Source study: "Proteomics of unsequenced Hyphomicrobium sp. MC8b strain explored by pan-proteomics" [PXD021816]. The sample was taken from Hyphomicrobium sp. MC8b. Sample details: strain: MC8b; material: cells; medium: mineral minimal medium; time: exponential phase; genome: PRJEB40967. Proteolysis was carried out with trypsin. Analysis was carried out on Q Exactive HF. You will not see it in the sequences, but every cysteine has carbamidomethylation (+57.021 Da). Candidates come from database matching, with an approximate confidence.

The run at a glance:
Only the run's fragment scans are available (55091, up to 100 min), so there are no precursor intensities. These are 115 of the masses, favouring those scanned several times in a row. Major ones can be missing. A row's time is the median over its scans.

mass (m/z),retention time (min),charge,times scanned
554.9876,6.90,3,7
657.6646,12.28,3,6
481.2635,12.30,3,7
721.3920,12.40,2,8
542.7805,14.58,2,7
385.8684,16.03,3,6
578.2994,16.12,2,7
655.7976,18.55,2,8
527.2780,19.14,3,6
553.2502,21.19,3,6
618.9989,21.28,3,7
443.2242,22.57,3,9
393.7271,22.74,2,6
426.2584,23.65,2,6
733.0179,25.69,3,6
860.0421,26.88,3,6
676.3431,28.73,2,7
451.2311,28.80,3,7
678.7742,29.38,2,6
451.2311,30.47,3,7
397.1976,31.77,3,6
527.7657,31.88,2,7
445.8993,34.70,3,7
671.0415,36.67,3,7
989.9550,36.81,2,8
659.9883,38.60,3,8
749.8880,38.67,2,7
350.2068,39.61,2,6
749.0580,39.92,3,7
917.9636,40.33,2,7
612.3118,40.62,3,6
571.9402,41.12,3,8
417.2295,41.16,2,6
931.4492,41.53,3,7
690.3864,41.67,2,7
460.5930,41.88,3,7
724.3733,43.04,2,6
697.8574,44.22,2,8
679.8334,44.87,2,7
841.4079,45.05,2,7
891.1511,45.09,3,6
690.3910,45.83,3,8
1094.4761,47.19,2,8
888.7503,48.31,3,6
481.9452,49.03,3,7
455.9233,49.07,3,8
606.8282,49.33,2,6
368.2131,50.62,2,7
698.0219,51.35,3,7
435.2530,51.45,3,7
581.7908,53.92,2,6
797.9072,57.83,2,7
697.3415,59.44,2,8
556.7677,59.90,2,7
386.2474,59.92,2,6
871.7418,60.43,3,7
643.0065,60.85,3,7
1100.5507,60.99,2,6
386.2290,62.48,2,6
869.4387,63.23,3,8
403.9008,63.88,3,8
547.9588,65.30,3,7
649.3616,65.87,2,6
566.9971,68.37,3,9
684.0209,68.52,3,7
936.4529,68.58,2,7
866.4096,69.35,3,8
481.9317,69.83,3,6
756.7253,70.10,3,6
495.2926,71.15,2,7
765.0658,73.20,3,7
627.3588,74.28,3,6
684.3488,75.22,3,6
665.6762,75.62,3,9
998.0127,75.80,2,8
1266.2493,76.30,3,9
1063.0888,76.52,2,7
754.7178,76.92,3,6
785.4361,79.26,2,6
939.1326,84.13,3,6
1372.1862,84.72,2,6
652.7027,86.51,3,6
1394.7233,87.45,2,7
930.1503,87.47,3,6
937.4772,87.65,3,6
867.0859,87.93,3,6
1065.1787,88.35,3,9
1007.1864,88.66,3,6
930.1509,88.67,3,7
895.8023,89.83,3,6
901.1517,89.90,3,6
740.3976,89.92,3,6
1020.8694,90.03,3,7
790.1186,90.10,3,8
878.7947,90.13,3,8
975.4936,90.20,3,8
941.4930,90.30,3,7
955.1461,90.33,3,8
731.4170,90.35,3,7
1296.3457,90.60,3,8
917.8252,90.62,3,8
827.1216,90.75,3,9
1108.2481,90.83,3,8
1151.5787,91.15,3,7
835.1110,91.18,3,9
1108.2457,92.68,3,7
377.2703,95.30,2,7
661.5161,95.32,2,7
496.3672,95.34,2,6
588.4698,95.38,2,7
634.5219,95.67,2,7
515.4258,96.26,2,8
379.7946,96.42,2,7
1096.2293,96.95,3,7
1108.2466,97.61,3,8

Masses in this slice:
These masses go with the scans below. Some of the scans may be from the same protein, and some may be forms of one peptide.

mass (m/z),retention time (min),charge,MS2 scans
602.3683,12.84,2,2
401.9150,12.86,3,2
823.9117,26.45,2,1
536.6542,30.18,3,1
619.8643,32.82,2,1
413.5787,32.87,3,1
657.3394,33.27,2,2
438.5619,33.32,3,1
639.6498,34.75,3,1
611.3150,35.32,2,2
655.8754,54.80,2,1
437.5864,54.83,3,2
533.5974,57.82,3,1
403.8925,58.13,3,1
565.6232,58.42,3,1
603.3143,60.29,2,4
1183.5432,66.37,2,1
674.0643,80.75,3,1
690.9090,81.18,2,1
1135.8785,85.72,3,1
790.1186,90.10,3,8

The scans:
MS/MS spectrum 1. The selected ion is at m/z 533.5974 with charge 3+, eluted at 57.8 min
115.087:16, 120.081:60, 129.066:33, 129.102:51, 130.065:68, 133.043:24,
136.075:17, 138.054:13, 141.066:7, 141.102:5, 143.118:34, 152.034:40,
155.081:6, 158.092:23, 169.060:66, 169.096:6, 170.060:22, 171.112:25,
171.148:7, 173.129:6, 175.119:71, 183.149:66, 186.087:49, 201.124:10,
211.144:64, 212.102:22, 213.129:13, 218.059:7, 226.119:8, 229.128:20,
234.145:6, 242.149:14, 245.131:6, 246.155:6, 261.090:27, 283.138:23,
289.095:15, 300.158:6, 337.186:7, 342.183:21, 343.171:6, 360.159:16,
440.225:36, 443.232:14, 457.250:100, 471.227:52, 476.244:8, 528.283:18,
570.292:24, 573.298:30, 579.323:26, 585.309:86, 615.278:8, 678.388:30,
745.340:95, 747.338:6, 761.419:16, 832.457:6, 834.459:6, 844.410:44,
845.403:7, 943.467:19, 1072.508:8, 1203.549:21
Candidate sequences:
  GQPLMEVVCGAPNAR [0.99]
Identified fragments:
y1: 175.119
y2: 246.155
y4: 457.250
y4++: 229.128
y5: 528.283
y6: 585.309
y7: 745.340
y8: 844.410
y9: 943.467
y10: 1072.508
y11: 1203.549
b2: 186.087
b3: 283.138
y3-NH3: 343.171
y4-NH3: 440.225
b2-NH3: 169.060
a2: 158.092
GA internal: 129.066
AP-CO internal: 141.102
AP internal: 169.096
PL-CO internal: 183.149
PL internal: 211.144
PN internal: 212.102
CG internal: 218.059
QP internal: 226.119
LM internal: 245.131
ME internal: 261.090
CGA internal: 289.095
PLM internal: 342.183
MEV internal: 360.159
PLME internal: 471.227
PLMEV internal: 570.292
imm C(cam): 133.043

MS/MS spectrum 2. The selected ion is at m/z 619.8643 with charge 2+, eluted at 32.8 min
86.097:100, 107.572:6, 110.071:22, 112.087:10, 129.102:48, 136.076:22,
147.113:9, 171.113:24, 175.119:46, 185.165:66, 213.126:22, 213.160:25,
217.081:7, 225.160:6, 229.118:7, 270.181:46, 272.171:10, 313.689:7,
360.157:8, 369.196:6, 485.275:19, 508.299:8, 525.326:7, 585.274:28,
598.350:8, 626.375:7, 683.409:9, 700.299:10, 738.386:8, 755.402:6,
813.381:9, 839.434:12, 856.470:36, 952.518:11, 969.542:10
Candidate sequences:
  LGVLTETPRPR [0.99]
Identified fragments:
y1: 175.119
y2: 272.171
y4: 525.326
y5: 626.375
y5++: 313.689
y7: 856.470
y8: 969.542
y8++: 485.275
b2: 171.113
b3: 270.181
y4-NH3: 508.299
y6-NH3: 738.386
y7-NH3: 839.434
y8-NH3: 952.518
imm L/I: 86.097
imm R-NH3: 112.087
Looks chimeric with: VIVKGEGPYVIDSEGHR, charge 3, m/z 619.00; its peaks: b2 213.160, y3 369.196, y5 585.274, b7 683.409, y6 700.299, y7 813.381

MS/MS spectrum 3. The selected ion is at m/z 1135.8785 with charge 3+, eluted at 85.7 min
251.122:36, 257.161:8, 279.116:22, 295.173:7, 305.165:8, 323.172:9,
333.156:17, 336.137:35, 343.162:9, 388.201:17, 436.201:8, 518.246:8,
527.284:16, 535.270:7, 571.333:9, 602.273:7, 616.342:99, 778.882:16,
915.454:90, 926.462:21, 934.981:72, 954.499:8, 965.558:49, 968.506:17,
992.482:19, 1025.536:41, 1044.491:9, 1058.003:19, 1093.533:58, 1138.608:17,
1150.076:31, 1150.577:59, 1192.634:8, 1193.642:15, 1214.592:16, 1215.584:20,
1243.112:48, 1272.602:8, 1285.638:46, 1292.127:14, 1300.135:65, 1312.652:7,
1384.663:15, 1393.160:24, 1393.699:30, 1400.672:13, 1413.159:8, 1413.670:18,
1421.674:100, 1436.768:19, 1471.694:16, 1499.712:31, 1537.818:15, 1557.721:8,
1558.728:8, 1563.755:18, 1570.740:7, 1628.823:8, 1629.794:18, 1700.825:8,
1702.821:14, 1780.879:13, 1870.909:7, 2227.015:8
Candidate sequences: no peptide assigned

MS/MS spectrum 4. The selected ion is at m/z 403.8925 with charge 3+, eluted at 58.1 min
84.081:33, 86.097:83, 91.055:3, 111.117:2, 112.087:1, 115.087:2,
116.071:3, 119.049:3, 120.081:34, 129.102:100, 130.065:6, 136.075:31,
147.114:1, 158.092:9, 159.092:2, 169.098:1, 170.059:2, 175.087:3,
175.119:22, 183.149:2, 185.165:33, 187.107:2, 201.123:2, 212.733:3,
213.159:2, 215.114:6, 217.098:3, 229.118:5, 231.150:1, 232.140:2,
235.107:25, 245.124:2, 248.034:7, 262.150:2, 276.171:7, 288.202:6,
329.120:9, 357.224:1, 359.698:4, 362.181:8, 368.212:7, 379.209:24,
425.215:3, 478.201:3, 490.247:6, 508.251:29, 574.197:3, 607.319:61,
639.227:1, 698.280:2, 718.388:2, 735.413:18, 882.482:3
Candidate sequences:
  LVDFKVEFGR [0.99]
Identified fragments:
y1: 175.119
y2: 232.140
y3: 379.209
y4: 508.251
y5: 607.319
y6: 735.413
y6++: 368.212
y7: 882.482
b2: 213.159
y1-NH3: 158.092
y2-NH3: 215.114
y3-NH3: 362.181
y6-NH3: 718.388
y6-NH3++: 359.698
a2: 185.165
VE-CO internal: 201.123
VE internal: 229.118
FK internal: 276.171
imm K-NH3: 84.081
imm L/I: 86.097
imm R-NH3: 112.087
imm F: 120.081

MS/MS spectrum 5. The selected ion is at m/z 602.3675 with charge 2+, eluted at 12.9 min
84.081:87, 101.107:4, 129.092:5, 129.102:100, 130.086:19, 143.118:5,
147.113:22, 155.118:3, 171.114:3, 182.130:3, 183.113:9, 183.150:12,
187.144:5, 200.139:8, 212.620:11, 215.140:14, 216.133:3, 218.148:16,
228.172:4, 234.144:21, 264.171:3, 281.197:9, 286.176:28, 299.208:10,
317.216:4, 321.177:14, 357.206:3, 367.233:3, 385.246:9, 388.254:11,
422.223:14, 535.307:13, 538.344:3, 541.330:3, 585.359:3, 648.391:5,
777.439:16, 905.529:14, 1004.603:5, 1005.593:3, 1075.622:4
Candidate sequences:
  KAVKEILTSSK [0.99]
Identified fragments:
y1: 147.113
y2: 234.144
y3: 321.177
y4: 422.223
y5: 535.307
y6: 648.391
y7: 777.439
y8: 905.529
y9: 1004.603
b2: 200.139
b3: 299.208
y1-H2O: 129.102
y1-NH3: 130.086
y2-H2O: 216.133
b2-H2O: 182.130
b2-NH3: 183.113
b3-H2O: 281.197
a1: 101.107
imm K-NH3: 84.081

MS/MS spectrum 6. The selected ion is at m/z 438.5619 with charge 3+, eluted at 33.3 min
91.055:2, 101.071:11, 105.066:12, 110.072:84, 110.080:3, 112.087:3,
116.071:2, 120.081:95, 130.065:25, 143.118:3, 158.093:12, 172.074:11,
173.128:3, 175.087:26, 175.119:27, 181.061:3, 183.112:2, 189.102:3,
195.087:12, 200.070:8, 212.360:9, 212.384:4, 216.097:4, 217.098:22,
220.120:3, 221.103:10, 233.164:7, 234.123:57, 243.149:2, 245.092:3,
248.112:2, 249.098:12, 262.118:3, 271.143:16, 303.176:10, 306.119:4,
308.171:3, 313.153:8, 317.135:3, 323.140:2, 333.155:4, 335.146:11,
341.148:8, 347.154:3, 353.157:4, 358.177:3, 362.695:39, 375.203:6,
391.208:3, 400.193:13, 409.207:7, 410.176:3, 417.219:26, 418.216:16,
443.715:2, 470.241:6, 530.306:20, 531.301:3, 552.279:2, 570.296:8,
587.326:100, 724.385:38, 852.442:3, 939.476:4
Candidate sequences:
  NFLSQHGINGAR [0.99]
Identified fragments:
y1: 175.119
y3: 303.176
y4: 417.219
y5: 530.306
y6: 587.326
y7: 724.385
y7++: 362.695
y8: 852.442
y9: 939.476
y9++: 470.241
b2: 262.118
b3: 375.203
y1-NH3: 158.093
y4-NH3: 400.193
y6-NH3: 570.296
y8-NH3++: 418.216
b2-NH3: 245.092
b3-NH3: 358.177
a2: 234.123
HG internal: 195.087
SQ internal: 216.097
HGI internal: 308.171
SQH-H2O internal: 335.146
SQH internal: 353.157
SQHG internal: 410.176
imm Q: 101.071
imm H: 110.072
imm R-NH3: 112.087
imm F: 120.081

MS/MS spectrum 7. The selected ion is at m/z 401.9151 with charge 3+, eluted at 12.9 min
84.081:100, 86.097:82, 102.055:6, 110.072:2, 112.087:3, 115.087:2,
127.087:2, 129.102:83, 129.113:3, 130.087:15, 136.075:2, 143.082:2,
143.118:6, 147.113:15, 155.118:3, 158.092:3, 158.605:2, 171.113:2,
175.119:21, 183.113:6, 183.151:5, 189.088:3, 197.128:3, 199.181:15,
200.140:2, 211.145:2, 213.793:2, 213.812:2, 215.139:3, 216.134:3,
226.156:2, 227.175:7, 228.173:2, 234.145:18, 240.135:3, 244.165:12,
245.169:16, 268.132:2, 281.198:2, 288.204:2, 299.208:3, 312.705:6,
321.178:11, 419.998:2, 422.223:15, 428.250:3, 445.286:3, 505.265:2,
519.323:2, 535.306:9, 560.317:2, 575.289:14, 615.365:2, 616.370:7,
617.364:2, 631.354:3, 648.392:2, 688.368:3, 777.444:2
The same neutral mass as scan 5, in a different charge state and at about the same time. The peaks in common include that scan's b3, y1, y2, y3, y4, y5, y6 and y7.
Candidate sequences:
  KAVKEILTSSK [0.99]
Identified fragments:
y1: 147.113
y2: 234.145
y3: 321.178
y4: 422.223
y5: 535.306
y6: 648.392
y7: 777.444
b2: 200.140
b3: 299.208
y1-H2O: 129.102
y1-NH3: 130.087
y2-H2O: 216.134
b2-NH3: 183.113
b3-H2O: 281.198
AVKE internal: 428.250
imm K-NH3: 84.081
imm L/I: 86.097
imm E: 102.055

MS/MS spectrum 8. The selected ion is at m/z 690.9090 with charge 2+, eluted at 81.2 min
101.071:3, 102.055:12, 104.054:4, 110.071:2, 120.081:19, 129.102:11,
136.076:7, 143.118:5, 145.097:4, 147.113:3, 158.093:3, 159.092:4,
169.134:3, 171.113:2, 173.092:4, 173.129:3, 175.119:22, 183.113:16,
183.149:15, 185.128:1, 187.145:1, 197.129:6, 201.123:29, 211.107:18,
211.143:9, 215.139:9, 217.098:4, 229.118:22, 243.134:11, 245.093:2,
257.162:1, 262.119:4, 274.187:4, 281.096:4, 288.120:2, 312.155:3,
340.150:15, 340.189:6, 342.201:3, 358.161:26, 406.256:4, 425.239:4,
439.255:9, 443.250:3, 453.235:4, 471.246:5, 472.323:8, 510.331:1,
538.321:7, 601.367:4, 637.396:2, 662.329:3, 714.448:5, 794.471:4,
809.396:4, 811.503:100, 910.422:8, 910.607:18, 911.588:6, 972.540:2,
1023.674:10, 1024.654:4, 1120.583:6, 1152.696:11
Candidate sequences:
  EVEIVPLEVVVR [0.99]
Identified fragments:
y1: 175.119
y2: 274.187
y4: 472.323
y5: 601.367
y6: 714.448
y7: 811.503
y7++: 406.256
y10: 1152.696
b2: 229.118
b3: 358.161
b4: 471.246
y1-NH3: 158.093
y2-NH3: 257.162
y7-NH3: 794.471
b2-H2O: 211.107
b3-H2O: 340.150
b4-H2O: 453.235
a1: 102.055
a2: 201.123
a4: 443.250
VP-CO internal: 169.134
PL-CO internal: 183.149
VP internal: 197.129
PL internal: 211.143
EI-CO internal: 215.139
EI internal: 243.134
PLE internal: 340.189
VEI internal: 342.201
EIVP internal: 439.255
PLEVV internal: 538.321
PLEVVV internal: 637.396

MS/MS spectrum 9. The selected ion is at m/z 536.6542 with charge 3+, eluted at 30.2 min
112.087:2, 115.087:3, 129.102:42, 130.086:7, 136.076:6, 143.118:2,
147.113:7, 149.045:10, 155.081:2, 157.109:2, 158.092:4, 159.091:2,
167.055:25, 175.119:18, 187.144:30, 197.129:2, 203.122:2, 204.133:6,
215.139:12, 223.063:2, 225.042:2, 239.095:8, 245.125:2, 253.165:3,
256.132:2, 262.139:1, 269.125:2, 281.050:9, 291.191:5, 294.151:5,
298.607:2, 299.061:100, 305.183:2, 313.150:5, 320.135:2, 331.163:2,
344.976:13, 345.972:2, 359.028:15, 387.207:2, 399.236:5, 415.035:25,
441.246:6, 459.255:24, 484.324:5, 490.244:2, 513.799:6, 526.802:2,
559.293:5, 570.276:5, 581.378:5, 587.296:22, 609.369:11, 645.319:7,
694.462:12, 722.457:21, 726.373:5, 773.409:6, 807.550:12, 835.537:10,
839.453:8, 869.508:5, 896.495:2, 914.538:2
Candidate sequences:
  LERPLLIKGEPGTGK [0.99]
Identified fragments:
y1: 147.113
y2: 204.133
y3: 305.183
y5: 459.255
y7: 645.319
y8: 773.409
y8++: 387.207
b3: 399.236
b5: 609.369
b6: 722.457
b7: 835.537
y1-H2O: 129.102
y1-NH3: 130.086
y5-H2O: 441.246
a2: 215.139
a5: 581.378
a6: 694.462
PGTG internal: 313.150
imm R-NH3: 112.087

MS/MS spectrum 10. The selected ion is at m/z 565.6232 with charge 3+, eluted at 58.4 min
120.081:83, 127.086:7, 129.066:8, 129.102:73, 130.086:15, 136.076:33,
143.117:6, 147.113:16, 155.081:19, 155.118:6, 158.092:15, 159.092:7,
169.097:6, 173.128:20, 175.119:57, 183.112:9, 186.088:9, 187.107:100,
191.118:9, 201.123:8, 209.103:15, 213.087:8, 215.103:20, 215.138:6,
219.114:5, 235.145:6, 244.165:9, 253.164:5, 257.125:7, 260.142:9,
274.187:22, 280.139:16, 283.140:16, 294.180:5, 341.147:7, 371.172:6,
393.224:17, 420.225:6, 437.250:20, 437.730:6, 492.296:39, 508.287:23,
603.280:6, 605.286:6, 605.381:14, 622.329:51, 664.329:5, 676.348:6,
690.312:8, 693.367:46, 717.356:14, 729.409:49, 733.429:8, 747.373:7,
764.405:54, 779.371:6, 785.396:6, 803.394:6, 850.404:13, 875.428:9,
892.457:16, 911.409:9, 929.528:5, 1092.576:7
Candidate sequences:
  DVMKESIQAANAYVR [0.99]
Identified fragments:
y1: 175.119
y2: 274.187
y3: 437.250
y4: 508.287
y5: 622.329
y6: 693.367
y7: 764.405
y8: 892.457
y10: 1092.576
b2: 215.103
b5: 603.280
b6: 690.312
b7: 803.394
y1-NH3: 158.092
y3-NH3: 420.225
y7-NH3: 747.373
y8-NH3: 875.428
a2: 187.107
SI-CO internal: 173.128
SI-H2O internal: 183.112
AN internal: 186.088
SI internal: 201.123
AAN internal: 257.125
MK internal: 260.142
imm Y: 136.076

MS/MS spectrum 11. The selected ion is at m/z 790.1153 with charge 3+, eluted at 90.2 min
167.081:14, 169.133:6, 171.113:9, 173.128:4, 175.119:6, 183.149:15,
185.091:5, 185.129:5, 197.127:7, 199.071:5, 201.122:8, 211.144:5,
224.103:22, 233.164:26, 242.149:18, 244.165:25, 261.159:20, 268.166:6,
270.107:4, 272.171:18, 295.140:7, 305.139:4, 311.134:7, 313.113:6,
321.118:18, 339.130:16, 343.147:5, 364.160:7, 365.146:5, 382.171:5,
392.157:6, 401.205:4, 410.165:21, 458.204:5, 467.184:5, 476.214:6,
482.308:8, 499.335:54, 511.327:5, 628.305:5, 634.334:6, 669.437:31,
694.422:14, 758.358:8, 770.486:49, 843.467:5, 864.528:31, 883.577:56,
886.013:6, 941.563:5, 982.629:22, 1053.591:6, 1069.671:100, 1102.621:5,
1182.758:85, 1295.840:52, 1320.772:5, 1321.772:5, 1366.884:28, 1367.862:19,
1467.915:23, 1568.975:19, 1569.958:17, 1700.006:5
Candidate sequences:
  DGPSAGIAMTTAIISVLTGIPVRK [0.99]
Identified fragments:
y4: 499.335
y6: 669.437
y7: 770.486
y8: 883.577
y9: 982.629
y10: 1069.671
y11: 1182.758
y12: 1295.840
y13: 1366.884
y14: 1467.915
y15: 1568.975
y16: 1700.006
y17++: 886.013
b3: 270.107
y4-NH3: 482.308
b4-H2O: 339.130
b5-H2O: 410.165
b6-H2O: 467.184
b23-H2O++: 1102.621
PS-H2O internal: 167.081
PV-CO internal: 169.133
GI internal: 171.113
IS-CO internal: 173.128
IP-CO internal: 183.149
PS internal: 185.091
IA internal: 185.129
PV internal: 197.127
IS internal: 201.122
IP internal: 211.144
AGI internal: 242.149
GIP internal: 268.166

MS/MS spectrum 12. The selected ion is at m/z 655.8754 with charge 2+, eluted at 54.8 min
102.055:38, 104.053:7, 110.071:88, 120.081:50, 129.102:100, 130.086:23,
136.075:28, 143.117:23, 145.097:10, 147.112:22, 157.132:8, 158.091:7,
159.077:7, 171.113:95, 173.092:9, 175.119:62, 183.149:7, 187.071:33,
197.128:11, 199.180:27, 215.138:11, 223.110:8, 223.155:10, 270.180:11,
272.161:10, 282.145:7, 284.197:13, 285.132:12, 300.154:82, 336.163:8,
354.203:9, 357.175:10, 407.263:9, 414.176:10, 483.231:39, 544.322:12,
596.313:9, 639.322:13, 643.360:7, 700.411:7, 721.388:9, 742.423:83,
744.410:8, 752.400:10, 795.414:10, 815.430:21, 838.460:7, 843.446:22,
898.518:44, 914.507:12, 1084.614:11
Candidate sequences:
  LGEIGVPTHFIK [0.99]
Identified fragments:
y1: 147.112
y3: 407.263
y4: 544.322
y6: 742.423
y8: 898.518
b2: 171.113
b3: 300.154
y1-H2O: 129.102
y1-NH3: 130.086
b3-H2O: 282.145
a2: 143.117
a3: 272.161
GE-CO internal: 159.077
GE internal: 187.071
VP internal: 197.128
IGV internal: 270.180
HF internal: 285.132
PTH internal: 336.163
GEIG internal: 357.175
PTHF internal: 483.231
PTHFI internal: 596.313
imm E: 102.055
imm H: 110.071
imm F: 120.081

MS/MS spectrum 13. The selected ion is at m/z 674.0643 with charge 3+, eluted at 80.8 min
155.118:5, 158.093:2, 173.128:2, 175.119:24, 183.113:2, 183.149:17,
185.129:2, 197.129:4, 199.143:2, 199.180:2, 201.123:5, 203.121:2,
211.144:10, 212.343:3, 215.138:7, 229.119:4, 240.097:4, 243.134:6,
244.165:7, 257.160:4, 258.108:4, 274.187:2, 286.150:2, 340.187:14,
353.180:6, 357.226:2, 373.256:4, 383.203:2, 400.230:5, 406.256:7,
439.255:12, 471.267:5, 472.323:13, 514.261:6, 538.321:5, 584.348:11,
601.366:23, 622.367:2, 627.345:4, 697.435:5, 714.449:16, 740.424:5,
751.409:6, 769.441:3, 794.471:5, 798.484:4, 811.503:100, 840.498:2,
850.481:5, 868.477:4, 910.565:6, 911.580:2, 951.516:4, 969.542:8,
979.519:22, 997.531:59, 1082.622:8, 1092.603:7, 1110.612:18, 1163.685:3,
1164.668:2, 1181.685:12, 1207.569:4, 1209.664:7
Against scan 8, this peptide measures about 639.37 Da heavier. The peaks in common include that scan's y1, y2, y4, y5, y6, y7 and y7++. Moved by the same mass: scan 8's b3 to 997.531 (b8 here), b4 to 1110.612 (b9 here).
Candidate sequences:
  EQLIREVEIVPLEVVVR [0.99]
Identified fragments:
y1: 175.119
y2: 274.187
y3: 373.256
y4: 472.323
y5: 601.366
y6: 714.449
y7: 811.503
y7++: 406.256
y8: 910.565
b2: 258.108
b8: 997.531
b9: 1110.612
y1-NH3: 158.093
y2-NH3: 257.160
y7-NH3: 794.471
b2-H2O: 240.097
b3-H2O: 353.180
b5-H2O: 622.367
b6-H2O: 751.409
b7-H2O: 850.481
b8-H2O: 979.519
b9-H2O: 1092.603
a9: 1082.622
PL-CO internal: 183.149
VP internal: 197.129
VV internal: 199.143
EV-CO internal: 201.123
PL internal: 211.144
EI-CO internal: 215.138
EV internal: 229.119
EI internal: 243.134
RE internal: 286.150
PLE internal: 340.187
EIVP internal: 439.255
REVE internal: 514.261
PLEVV internal: 538.321

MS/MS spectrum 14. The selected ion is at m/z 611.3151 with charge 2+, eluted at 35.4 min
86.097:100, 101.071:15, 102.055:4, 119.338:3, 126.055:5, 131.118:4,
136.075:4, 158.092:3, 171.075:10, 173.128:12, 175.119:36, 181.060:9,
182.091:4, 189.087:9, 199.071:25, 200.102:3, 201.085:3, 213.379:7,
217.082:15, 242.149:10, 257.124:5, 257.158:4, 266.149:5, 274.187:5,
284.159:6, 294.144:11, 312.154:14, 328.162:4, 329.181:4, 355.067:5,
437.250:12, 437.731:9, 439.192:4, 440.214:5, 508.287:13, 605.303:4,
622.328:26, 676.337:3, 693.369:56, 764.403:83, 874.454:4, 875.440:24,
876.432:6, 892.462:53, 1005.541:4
Against scan 10, this peptide measures about 473.23 Da lighter. Shared peaks include scan 10's y1, y2, y3, y4, y5, y6, y7 and y8. Moved by the same mass: that scan's b6 to 217.082 (b2 here).
Candidate sequences:
  ESIQAANAYVR [0.99]
Identified fragments:
y1: 175.119
y2: 274.187
y3: 437.250
y4: 508.287
y5: 622.328
y6: 693.369
y7: 764.403
y8: 892.462
y9: 1005.541
b2: 217.082
y1-NH3: 158.092
y2-NH3: 257.158
y5-NH3: 605.303
y6-NH3: 676.337
y8-NH3: 875.440
b2-H2O: 199.071
b3-H2O: 312.154
b4-H2O: 440.214
a1: 102.055
a2: 189.087
QA internal: 200.102
IQ internal: 242.149
AAN internal: 257.124
AANA internal: 328.162
SIQ internal: 329.181
imm L/I: 86.097
imm Q: 101.071
imm Y: 136.075

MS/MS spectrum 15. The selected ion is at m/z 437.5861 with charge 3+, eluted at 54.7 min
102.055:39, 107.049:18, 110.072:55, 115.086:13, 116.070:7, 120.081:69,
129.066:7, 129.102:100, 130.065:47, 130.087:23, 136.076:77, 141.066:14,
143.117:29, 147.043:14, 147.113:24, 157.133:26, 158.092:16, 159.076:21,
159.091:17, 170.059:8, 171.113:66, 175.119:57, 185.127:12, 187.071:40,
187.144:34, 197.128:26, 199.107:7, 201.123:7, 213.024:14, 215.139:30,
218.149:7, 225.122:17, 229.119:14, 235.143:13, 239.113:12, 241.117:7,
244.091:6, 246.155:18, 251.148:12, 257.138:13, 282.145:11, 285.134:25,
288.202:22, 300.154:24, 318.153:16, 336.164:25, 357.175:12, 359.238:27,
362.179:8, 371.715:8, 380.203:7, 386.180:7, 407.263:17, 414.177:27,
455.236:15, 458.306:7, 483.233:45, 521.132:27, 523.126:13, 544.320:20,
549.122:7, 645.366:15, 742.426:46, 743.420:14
Same neutral mass as scan 12, at another charge and at about the same time. Shared peaks include scan 12's b2, b3, y1, y3, y4 and y6.
Candidate sequences:
  LGEIGVPTHFIK [0.99]
Identified fragments:
y1: 147.113
y3: 407.263
y4: 544.320
y5: 645.366
y6: 742.426
y6++: 371.715
b2: 171.113
b3: 300.154
y1-H2O: 129.102
y1-NH3: 130.087
b3-H2O: 282.145
a2: 143.117
PTH-H2O internal: 318.153
PTH internal: 336.164
GEIG internal: 357.175
THF internal: 386.180
PTHF internal: 483.233
imm E: 102.055
imm H: 110.072
imm F: 120.081

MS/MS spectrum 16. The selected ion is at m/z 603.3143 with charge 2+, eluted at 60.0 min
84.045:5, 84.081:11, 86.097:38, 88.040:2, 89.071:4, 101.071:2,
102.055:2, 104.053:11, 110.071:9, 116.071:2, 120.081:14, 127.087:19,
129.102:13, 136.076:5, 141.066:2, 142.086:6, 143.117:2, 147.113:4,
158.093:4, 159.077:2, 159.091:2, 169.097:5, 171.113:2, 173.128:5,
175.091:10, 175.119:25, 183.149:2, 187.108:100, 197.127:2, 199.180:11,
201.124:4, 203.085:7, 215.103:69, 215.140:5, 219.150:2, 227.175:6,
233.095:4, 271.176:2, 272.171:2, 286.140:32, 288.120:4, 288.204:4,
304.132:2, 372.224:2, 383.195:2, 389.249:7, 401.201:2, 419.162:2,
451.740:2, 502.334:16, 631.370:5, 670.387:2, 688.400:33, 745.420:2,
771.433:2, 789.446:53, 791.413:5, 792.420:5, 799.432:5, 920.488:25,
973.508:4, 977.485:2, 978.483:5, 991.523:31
Candidate sequences:
  DVAMTGEITLR [0.99]
Identified fragments:
y1: 175.119
y2: 288.204
y3: 389.249
y4: 502.334
y6: 688.400
y7: 789.446
y8: 920.488
y9: 991.523
b2: 215.103
b3: 286.140
y1-NH3: 158.093
y2-NH3: 271.176
y3-NH3: 372.224
y6-H2O: 670.387
y7-H2O: 771.433
y8-H2O++: 451.740
y9-H2O: 973.508
a1: 88.040
a2: 187.108
TG-H2O internal: 141.066
VA-CO internal: 143.117
TG internal: 159.077
VA internal: 171.113
AM-CO internal: 175.091
IT-H2O internal: 197.127
AM internal: 203.085
IT internal: 215.140
MT internal: 233.095
TGE internal: 288.120
AMT internal: 304.132
TGEI internal: 401.201
MTGE internal: 419.162
imm E-H2O: 84.045
imm L/I: 86.097
imm E: 102.055
imm M: 104.053

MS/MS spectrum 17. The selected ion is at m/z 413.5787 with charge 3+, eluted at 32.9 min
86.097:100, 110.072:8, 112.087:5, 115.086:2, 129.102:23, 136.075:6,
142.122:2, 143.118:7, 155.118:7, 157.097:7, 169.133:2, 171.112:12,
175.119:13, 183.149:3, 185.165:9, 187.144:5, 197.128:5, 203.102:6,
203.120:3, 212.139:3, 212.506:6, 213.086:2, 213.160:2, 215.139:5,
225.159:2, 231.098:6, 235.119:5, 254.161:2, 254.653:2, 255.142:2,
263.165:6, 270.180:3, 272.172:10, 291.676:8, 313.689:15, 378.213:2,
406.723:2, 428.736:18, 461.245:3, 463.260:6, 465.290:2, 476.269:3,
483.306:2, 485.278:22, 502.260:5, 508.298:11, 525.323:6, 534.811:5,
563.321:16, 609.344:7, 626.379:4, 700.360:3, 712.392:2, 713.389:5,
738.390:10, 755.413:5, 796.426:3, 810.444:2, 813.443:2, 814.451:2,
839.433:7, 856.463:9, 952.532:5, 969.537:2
Same neutral mass as scan 2, in a different charge state and at about the same time. Recurring here: that scan's y1, y2, y4, y5, y5++, y7, y8 and y8++.
Candidate sequences:
  LGVLTETPRPR [0.99]
Identified fragments:
y1: 175.119
y2: 272.172
y4: 525.323
y4++: 263.165
y5: 626.379
y5++: 313.689
y6: 755.413
y6++: 378.213
y7: 856.463
y7++: 428.736
y8: 969.537
y8++: 485.278
y9++: 534.811
y10++: 563.321
b2: 171.112
b3: 270.180
y2-H2O: 254.161
y2-NH3: 255.142
y4-NH3: 508.298
y4-NH3++: 254.653
y5-NH3: 609.344
y6-NH3: 738.390
y7-NH3: 839.433
y8-H2O++: 476.269
a2: 143.118
GV-CO internal: 129.102
GV internal: 157.097
VL-CO internal: 185.165
LT-CO internal: 187.144
LT-H2O internal: 197.128
TE-CO internal: 203.102
TE-H2O internal: 213.086
VL internal: 213.160
LT internal: 215.139
TE internal: 231.098
imm L/I: 86.097
imm R-NH3: 112.087

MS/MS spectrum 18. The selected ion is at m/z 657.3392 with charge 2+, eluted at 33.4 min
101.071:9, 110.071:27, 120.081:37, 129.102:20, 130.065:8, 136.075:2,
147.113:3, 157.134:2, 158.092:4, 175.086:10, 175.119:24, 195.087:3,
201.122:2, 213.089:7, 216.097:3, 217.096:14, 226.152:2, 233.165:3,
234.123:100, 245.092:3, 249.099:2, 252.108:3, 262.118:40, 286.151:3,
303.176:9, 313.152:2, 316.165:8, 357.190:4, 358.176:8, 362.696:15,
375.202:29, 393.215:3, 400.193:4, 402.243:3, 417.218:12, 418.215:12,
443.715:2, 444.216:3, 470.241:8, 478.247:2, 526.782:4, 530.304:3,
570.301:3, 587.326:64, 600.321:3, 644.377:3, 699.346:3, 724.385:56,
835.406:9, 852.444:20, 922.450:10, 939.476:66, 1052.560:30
Same neutral mass as scan 6, in a different charge state and at about the same time. Recurring here: scan 6's y4, y5, y6, y7, y7++, y8, y9 and y9++.
Candidate sequences:
  NFLSQHGINGAR [0.99]
Identified fragments:
y1: 175.119
y3: 303.176
y4: 417.218
y5: 530.304
y6: 587.326
y7: 724.385
y7++: 362.696
y8: 852.444
y9: 939.476
y9++: 470.241
y10: 1052.560
y10++: 526.782
y11++: 600.321
b2: 262.118
b3: 375.202
y1-NH3: 158.092
y3-NH3: 286.151
y4-NH3: 400.193
y6-NH3: 570.301
y8-NH3++: 418.215
y9-NH3: 922.450
b2-NH3: 245.092
b3-H2O: 357.190
b3-NH3: 358.176
a2: 234.123
HG internal: 195.087
LS internal: 201.122
SQ internal: 216.097
imm Q: 101.071
imm H: 110.071
imm F: 120.081

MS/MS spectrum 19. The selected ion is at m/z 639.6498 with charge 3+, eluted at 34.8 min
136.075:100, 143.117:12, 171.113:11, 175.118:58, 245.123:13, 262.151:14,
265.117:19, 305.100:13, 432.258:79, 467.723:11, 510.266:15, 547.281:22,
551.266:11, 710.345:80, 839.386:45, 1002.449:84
Candidate sequences:
  STTKAQQGLYEYDAVSR [0.90]
Identified fragments:
y1: 175.118
y2: 262.151
y4: 432.258
y5: 547.281
y6: 710.345
y7: 839.386
y8: 1002.449
y2-NH3: 245.123
GL-CO internal: 143.117
GL internal: 171.113
imm Y: 136.075

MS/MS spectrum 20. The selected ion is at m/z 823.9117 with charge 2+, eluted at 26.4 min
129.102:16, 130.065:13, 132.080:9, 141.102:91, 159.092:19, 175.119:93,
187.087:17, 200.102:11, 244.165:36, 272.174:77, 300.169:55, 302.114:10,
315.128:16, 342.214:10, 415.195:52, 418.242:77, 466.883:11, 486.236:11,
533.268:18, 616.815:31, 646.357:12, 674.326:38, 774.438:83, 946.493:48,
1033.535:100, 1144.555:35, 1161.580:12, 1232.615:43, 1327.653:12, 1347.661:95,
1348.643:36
Candidate sequences:
  LWDAQSGDKLDKDR [0.99]
Identified fragments:
y1: 175.119
y3: 418.242
y4: 533.268
y5: 646.357
y6: 774.438
y8: 946.493
y9: 1033.535
y10: 1161.580
y11: 1232.615
y11++: 616.815
y12: 1347.661
y12++: 674.326
b2: 300.169
b3: 415.195
b4: 486.236
y10-NH3: 1144.555
a2: 272.174
AQ internal: 200.102
WD internal: 302.114
DAQ internal: 315.128
imm W: 159.092

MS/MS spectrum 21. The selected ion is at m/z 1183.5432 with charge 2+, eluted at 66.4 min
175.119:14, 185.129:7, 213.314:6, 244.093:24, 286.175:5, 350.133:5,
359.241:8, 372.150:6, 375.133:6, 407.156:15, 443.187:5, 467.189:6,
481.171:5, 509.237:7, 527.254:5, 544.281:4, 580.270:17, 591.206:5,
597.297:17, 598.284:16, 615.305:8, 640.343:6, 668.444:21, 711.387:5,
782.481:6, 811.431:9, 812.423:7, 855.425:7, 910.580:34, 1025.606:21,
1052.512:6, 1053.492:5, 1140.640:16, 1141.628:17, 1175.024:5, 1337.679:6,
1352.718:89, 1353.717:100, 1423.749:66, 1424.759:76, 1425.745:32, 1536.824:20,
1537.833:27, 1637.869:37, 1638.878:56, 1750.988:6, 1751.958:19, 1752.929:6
Candidate sequences: no reliable match
Part of the spectrum fits: AITNGSAITIAPDDDKNPVIALR, charge 2, m/z 1183.14; its peaks: y1 175.119, b2 185.129, b3 286.175, y3 359.241, y6 668.444, y8 910.580, y9 1025.606, y10 1140.640, y12 1352.718, y13 1423.749

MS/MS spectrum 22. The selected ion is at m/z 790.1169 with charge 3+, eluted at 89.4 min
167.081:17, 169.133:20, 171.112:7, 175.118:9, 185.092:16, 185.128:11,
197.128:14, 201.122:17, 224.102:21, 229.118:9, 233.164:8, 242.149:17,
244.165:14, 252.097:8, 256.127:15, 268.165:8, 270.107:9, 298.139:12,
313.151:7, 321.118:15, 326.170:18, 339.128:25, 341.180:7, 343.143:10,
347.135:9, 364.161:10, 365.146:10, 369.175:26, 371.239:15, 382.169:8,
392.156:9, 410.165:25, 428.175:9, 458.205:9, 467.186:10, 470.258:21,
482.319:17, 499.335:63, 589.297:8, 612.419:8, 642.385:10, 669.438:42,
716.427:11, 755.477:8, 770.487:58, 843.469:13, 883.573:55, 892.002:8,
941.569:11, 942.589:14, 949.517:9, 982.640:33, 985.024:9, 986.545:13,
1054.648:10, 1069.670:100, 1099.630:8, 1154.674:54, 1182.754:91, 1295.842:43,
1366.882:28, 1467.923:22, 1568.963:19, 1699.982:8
The same precursor as scan 11. Recurring here: that scan's y8, y9, y10, y11, y12, y13, y14 and y15.
Candidate sequences:
  DGPSAGIAMTTAIISVLTGIPVRK [0.99]
Identified fragments:
y4: 499.335
y5: 612.419
y6: 669.438
y7: 770.487
y8: 883.573
y9: 982.640
y10: 1069.670
y11: 1182.754
y12: 1295.842
y13: 1366.882
y14: 1467.923
y15: 1568.963
b3: 270.107
b5: 428.175
b3-H2O: 252.097
b4-H2O: 339.128
b5-H2O: 410.165
b6-H2O: 467.186
PS-H2O internal: 167.081
PV-CO internal: 169.133
GI internal: 171.112
PS internal: 185.092
IA internal: 185.128
PV internal: 197.128
IS internal: 201.122
AGI internal: 242.149
PSA internal: 256.127
GIP internal: 268.165
GPSA internal: 313.151

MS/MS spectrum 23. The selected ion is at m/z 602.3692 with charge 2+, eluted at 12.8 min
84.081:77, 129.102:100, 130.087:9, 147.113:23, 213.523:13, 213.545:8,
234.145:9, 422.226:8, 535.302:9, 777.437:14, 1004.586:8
Same neutral mass as scan 7, at another charge and at about the same time. The peaks in common include scan 7's y1, y2, y4, y5 and y7.
Candidate sequences:
  KAVKEILTSSK [0.99]
Identified fragments:
y1: 147.113
y2: 234.145
y4: 422.226
y5: 535.302
y7: 777.437
y9: 1004.586
y1-H2O: 129.102
y1-NH3: 130.087
imm K-NH3: 84.081

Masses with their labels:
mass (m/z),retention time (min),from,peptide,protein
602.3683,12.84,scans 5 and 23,KAVKEILTSSK,lon
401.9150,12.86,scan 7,KAVKEILTSSK,lon
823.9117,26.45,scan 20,LWDAQSGDKLDKDR,a variant or close relative of purC
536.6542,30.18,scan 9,LERPLLIKGEPGTGK,MoxR-like ATPase (A0A1I7N315)
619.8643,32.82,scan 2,LGVLTETPRPR,purC
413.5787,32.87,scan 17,LGVLTETPRPR,purC
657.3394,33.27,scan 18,NFLSQHGINGAR,-
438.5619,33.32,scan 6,NFLSQHGINGAR,-
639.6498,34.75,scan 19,STTKAQQGLYEYDAVSR,MoxR-like ATPase (A0A1I7N315)
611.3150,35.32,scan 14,ESIQAANAYVR,lon
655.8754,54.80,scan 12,LGEIGVPTHFIK,purC
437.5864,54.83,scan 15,LGEIGVPTHFIK,purC
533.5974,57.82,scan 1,GQPLMEVVCGAPNAR,-
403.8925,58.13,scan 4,LVDFKVEFGR,purC
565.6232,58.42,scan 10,DVMKESIQAANAYVR,lon
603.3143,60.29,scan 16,DVAMTGEITLR,lon
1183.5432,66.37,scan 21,unknown,-
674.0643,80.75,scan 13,EQLIREVEIVPLEVVVR,purC
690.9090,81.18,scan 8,EVEIVPLEVVVR,purC
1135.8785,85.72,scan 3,unknown,-
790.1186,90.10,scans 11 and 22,DGPSAGIAMTTAIISVLTGIPVRK,lon

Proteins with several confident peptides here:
- Scans 2, 4, 8, 12, 13, 15, 17 and 20: 6 peptides of Phosphoribosylaminoimidazole-succinocarboxamide synthase (purC, A0A1I7N3K6, Hyphomicrobium facile) or of its close relatives.
- Scans 5, 7, 10, 11, 14, 16, 22 and 23: 5 peptides of Lon protease (lon, N0BBD3, Hyphomicrobium denitrificans). These scans cover residues 559-569, 636-650 and 680-714 of its 808 residues.
- Scans 9 and 19: 2 peptides of MoxR-like ATPase (SAMN04488557_1162, A0A1I7N315, Hyphomicrobium facile). These scans cover residues 25-39 and 61-77 of its 281 residues.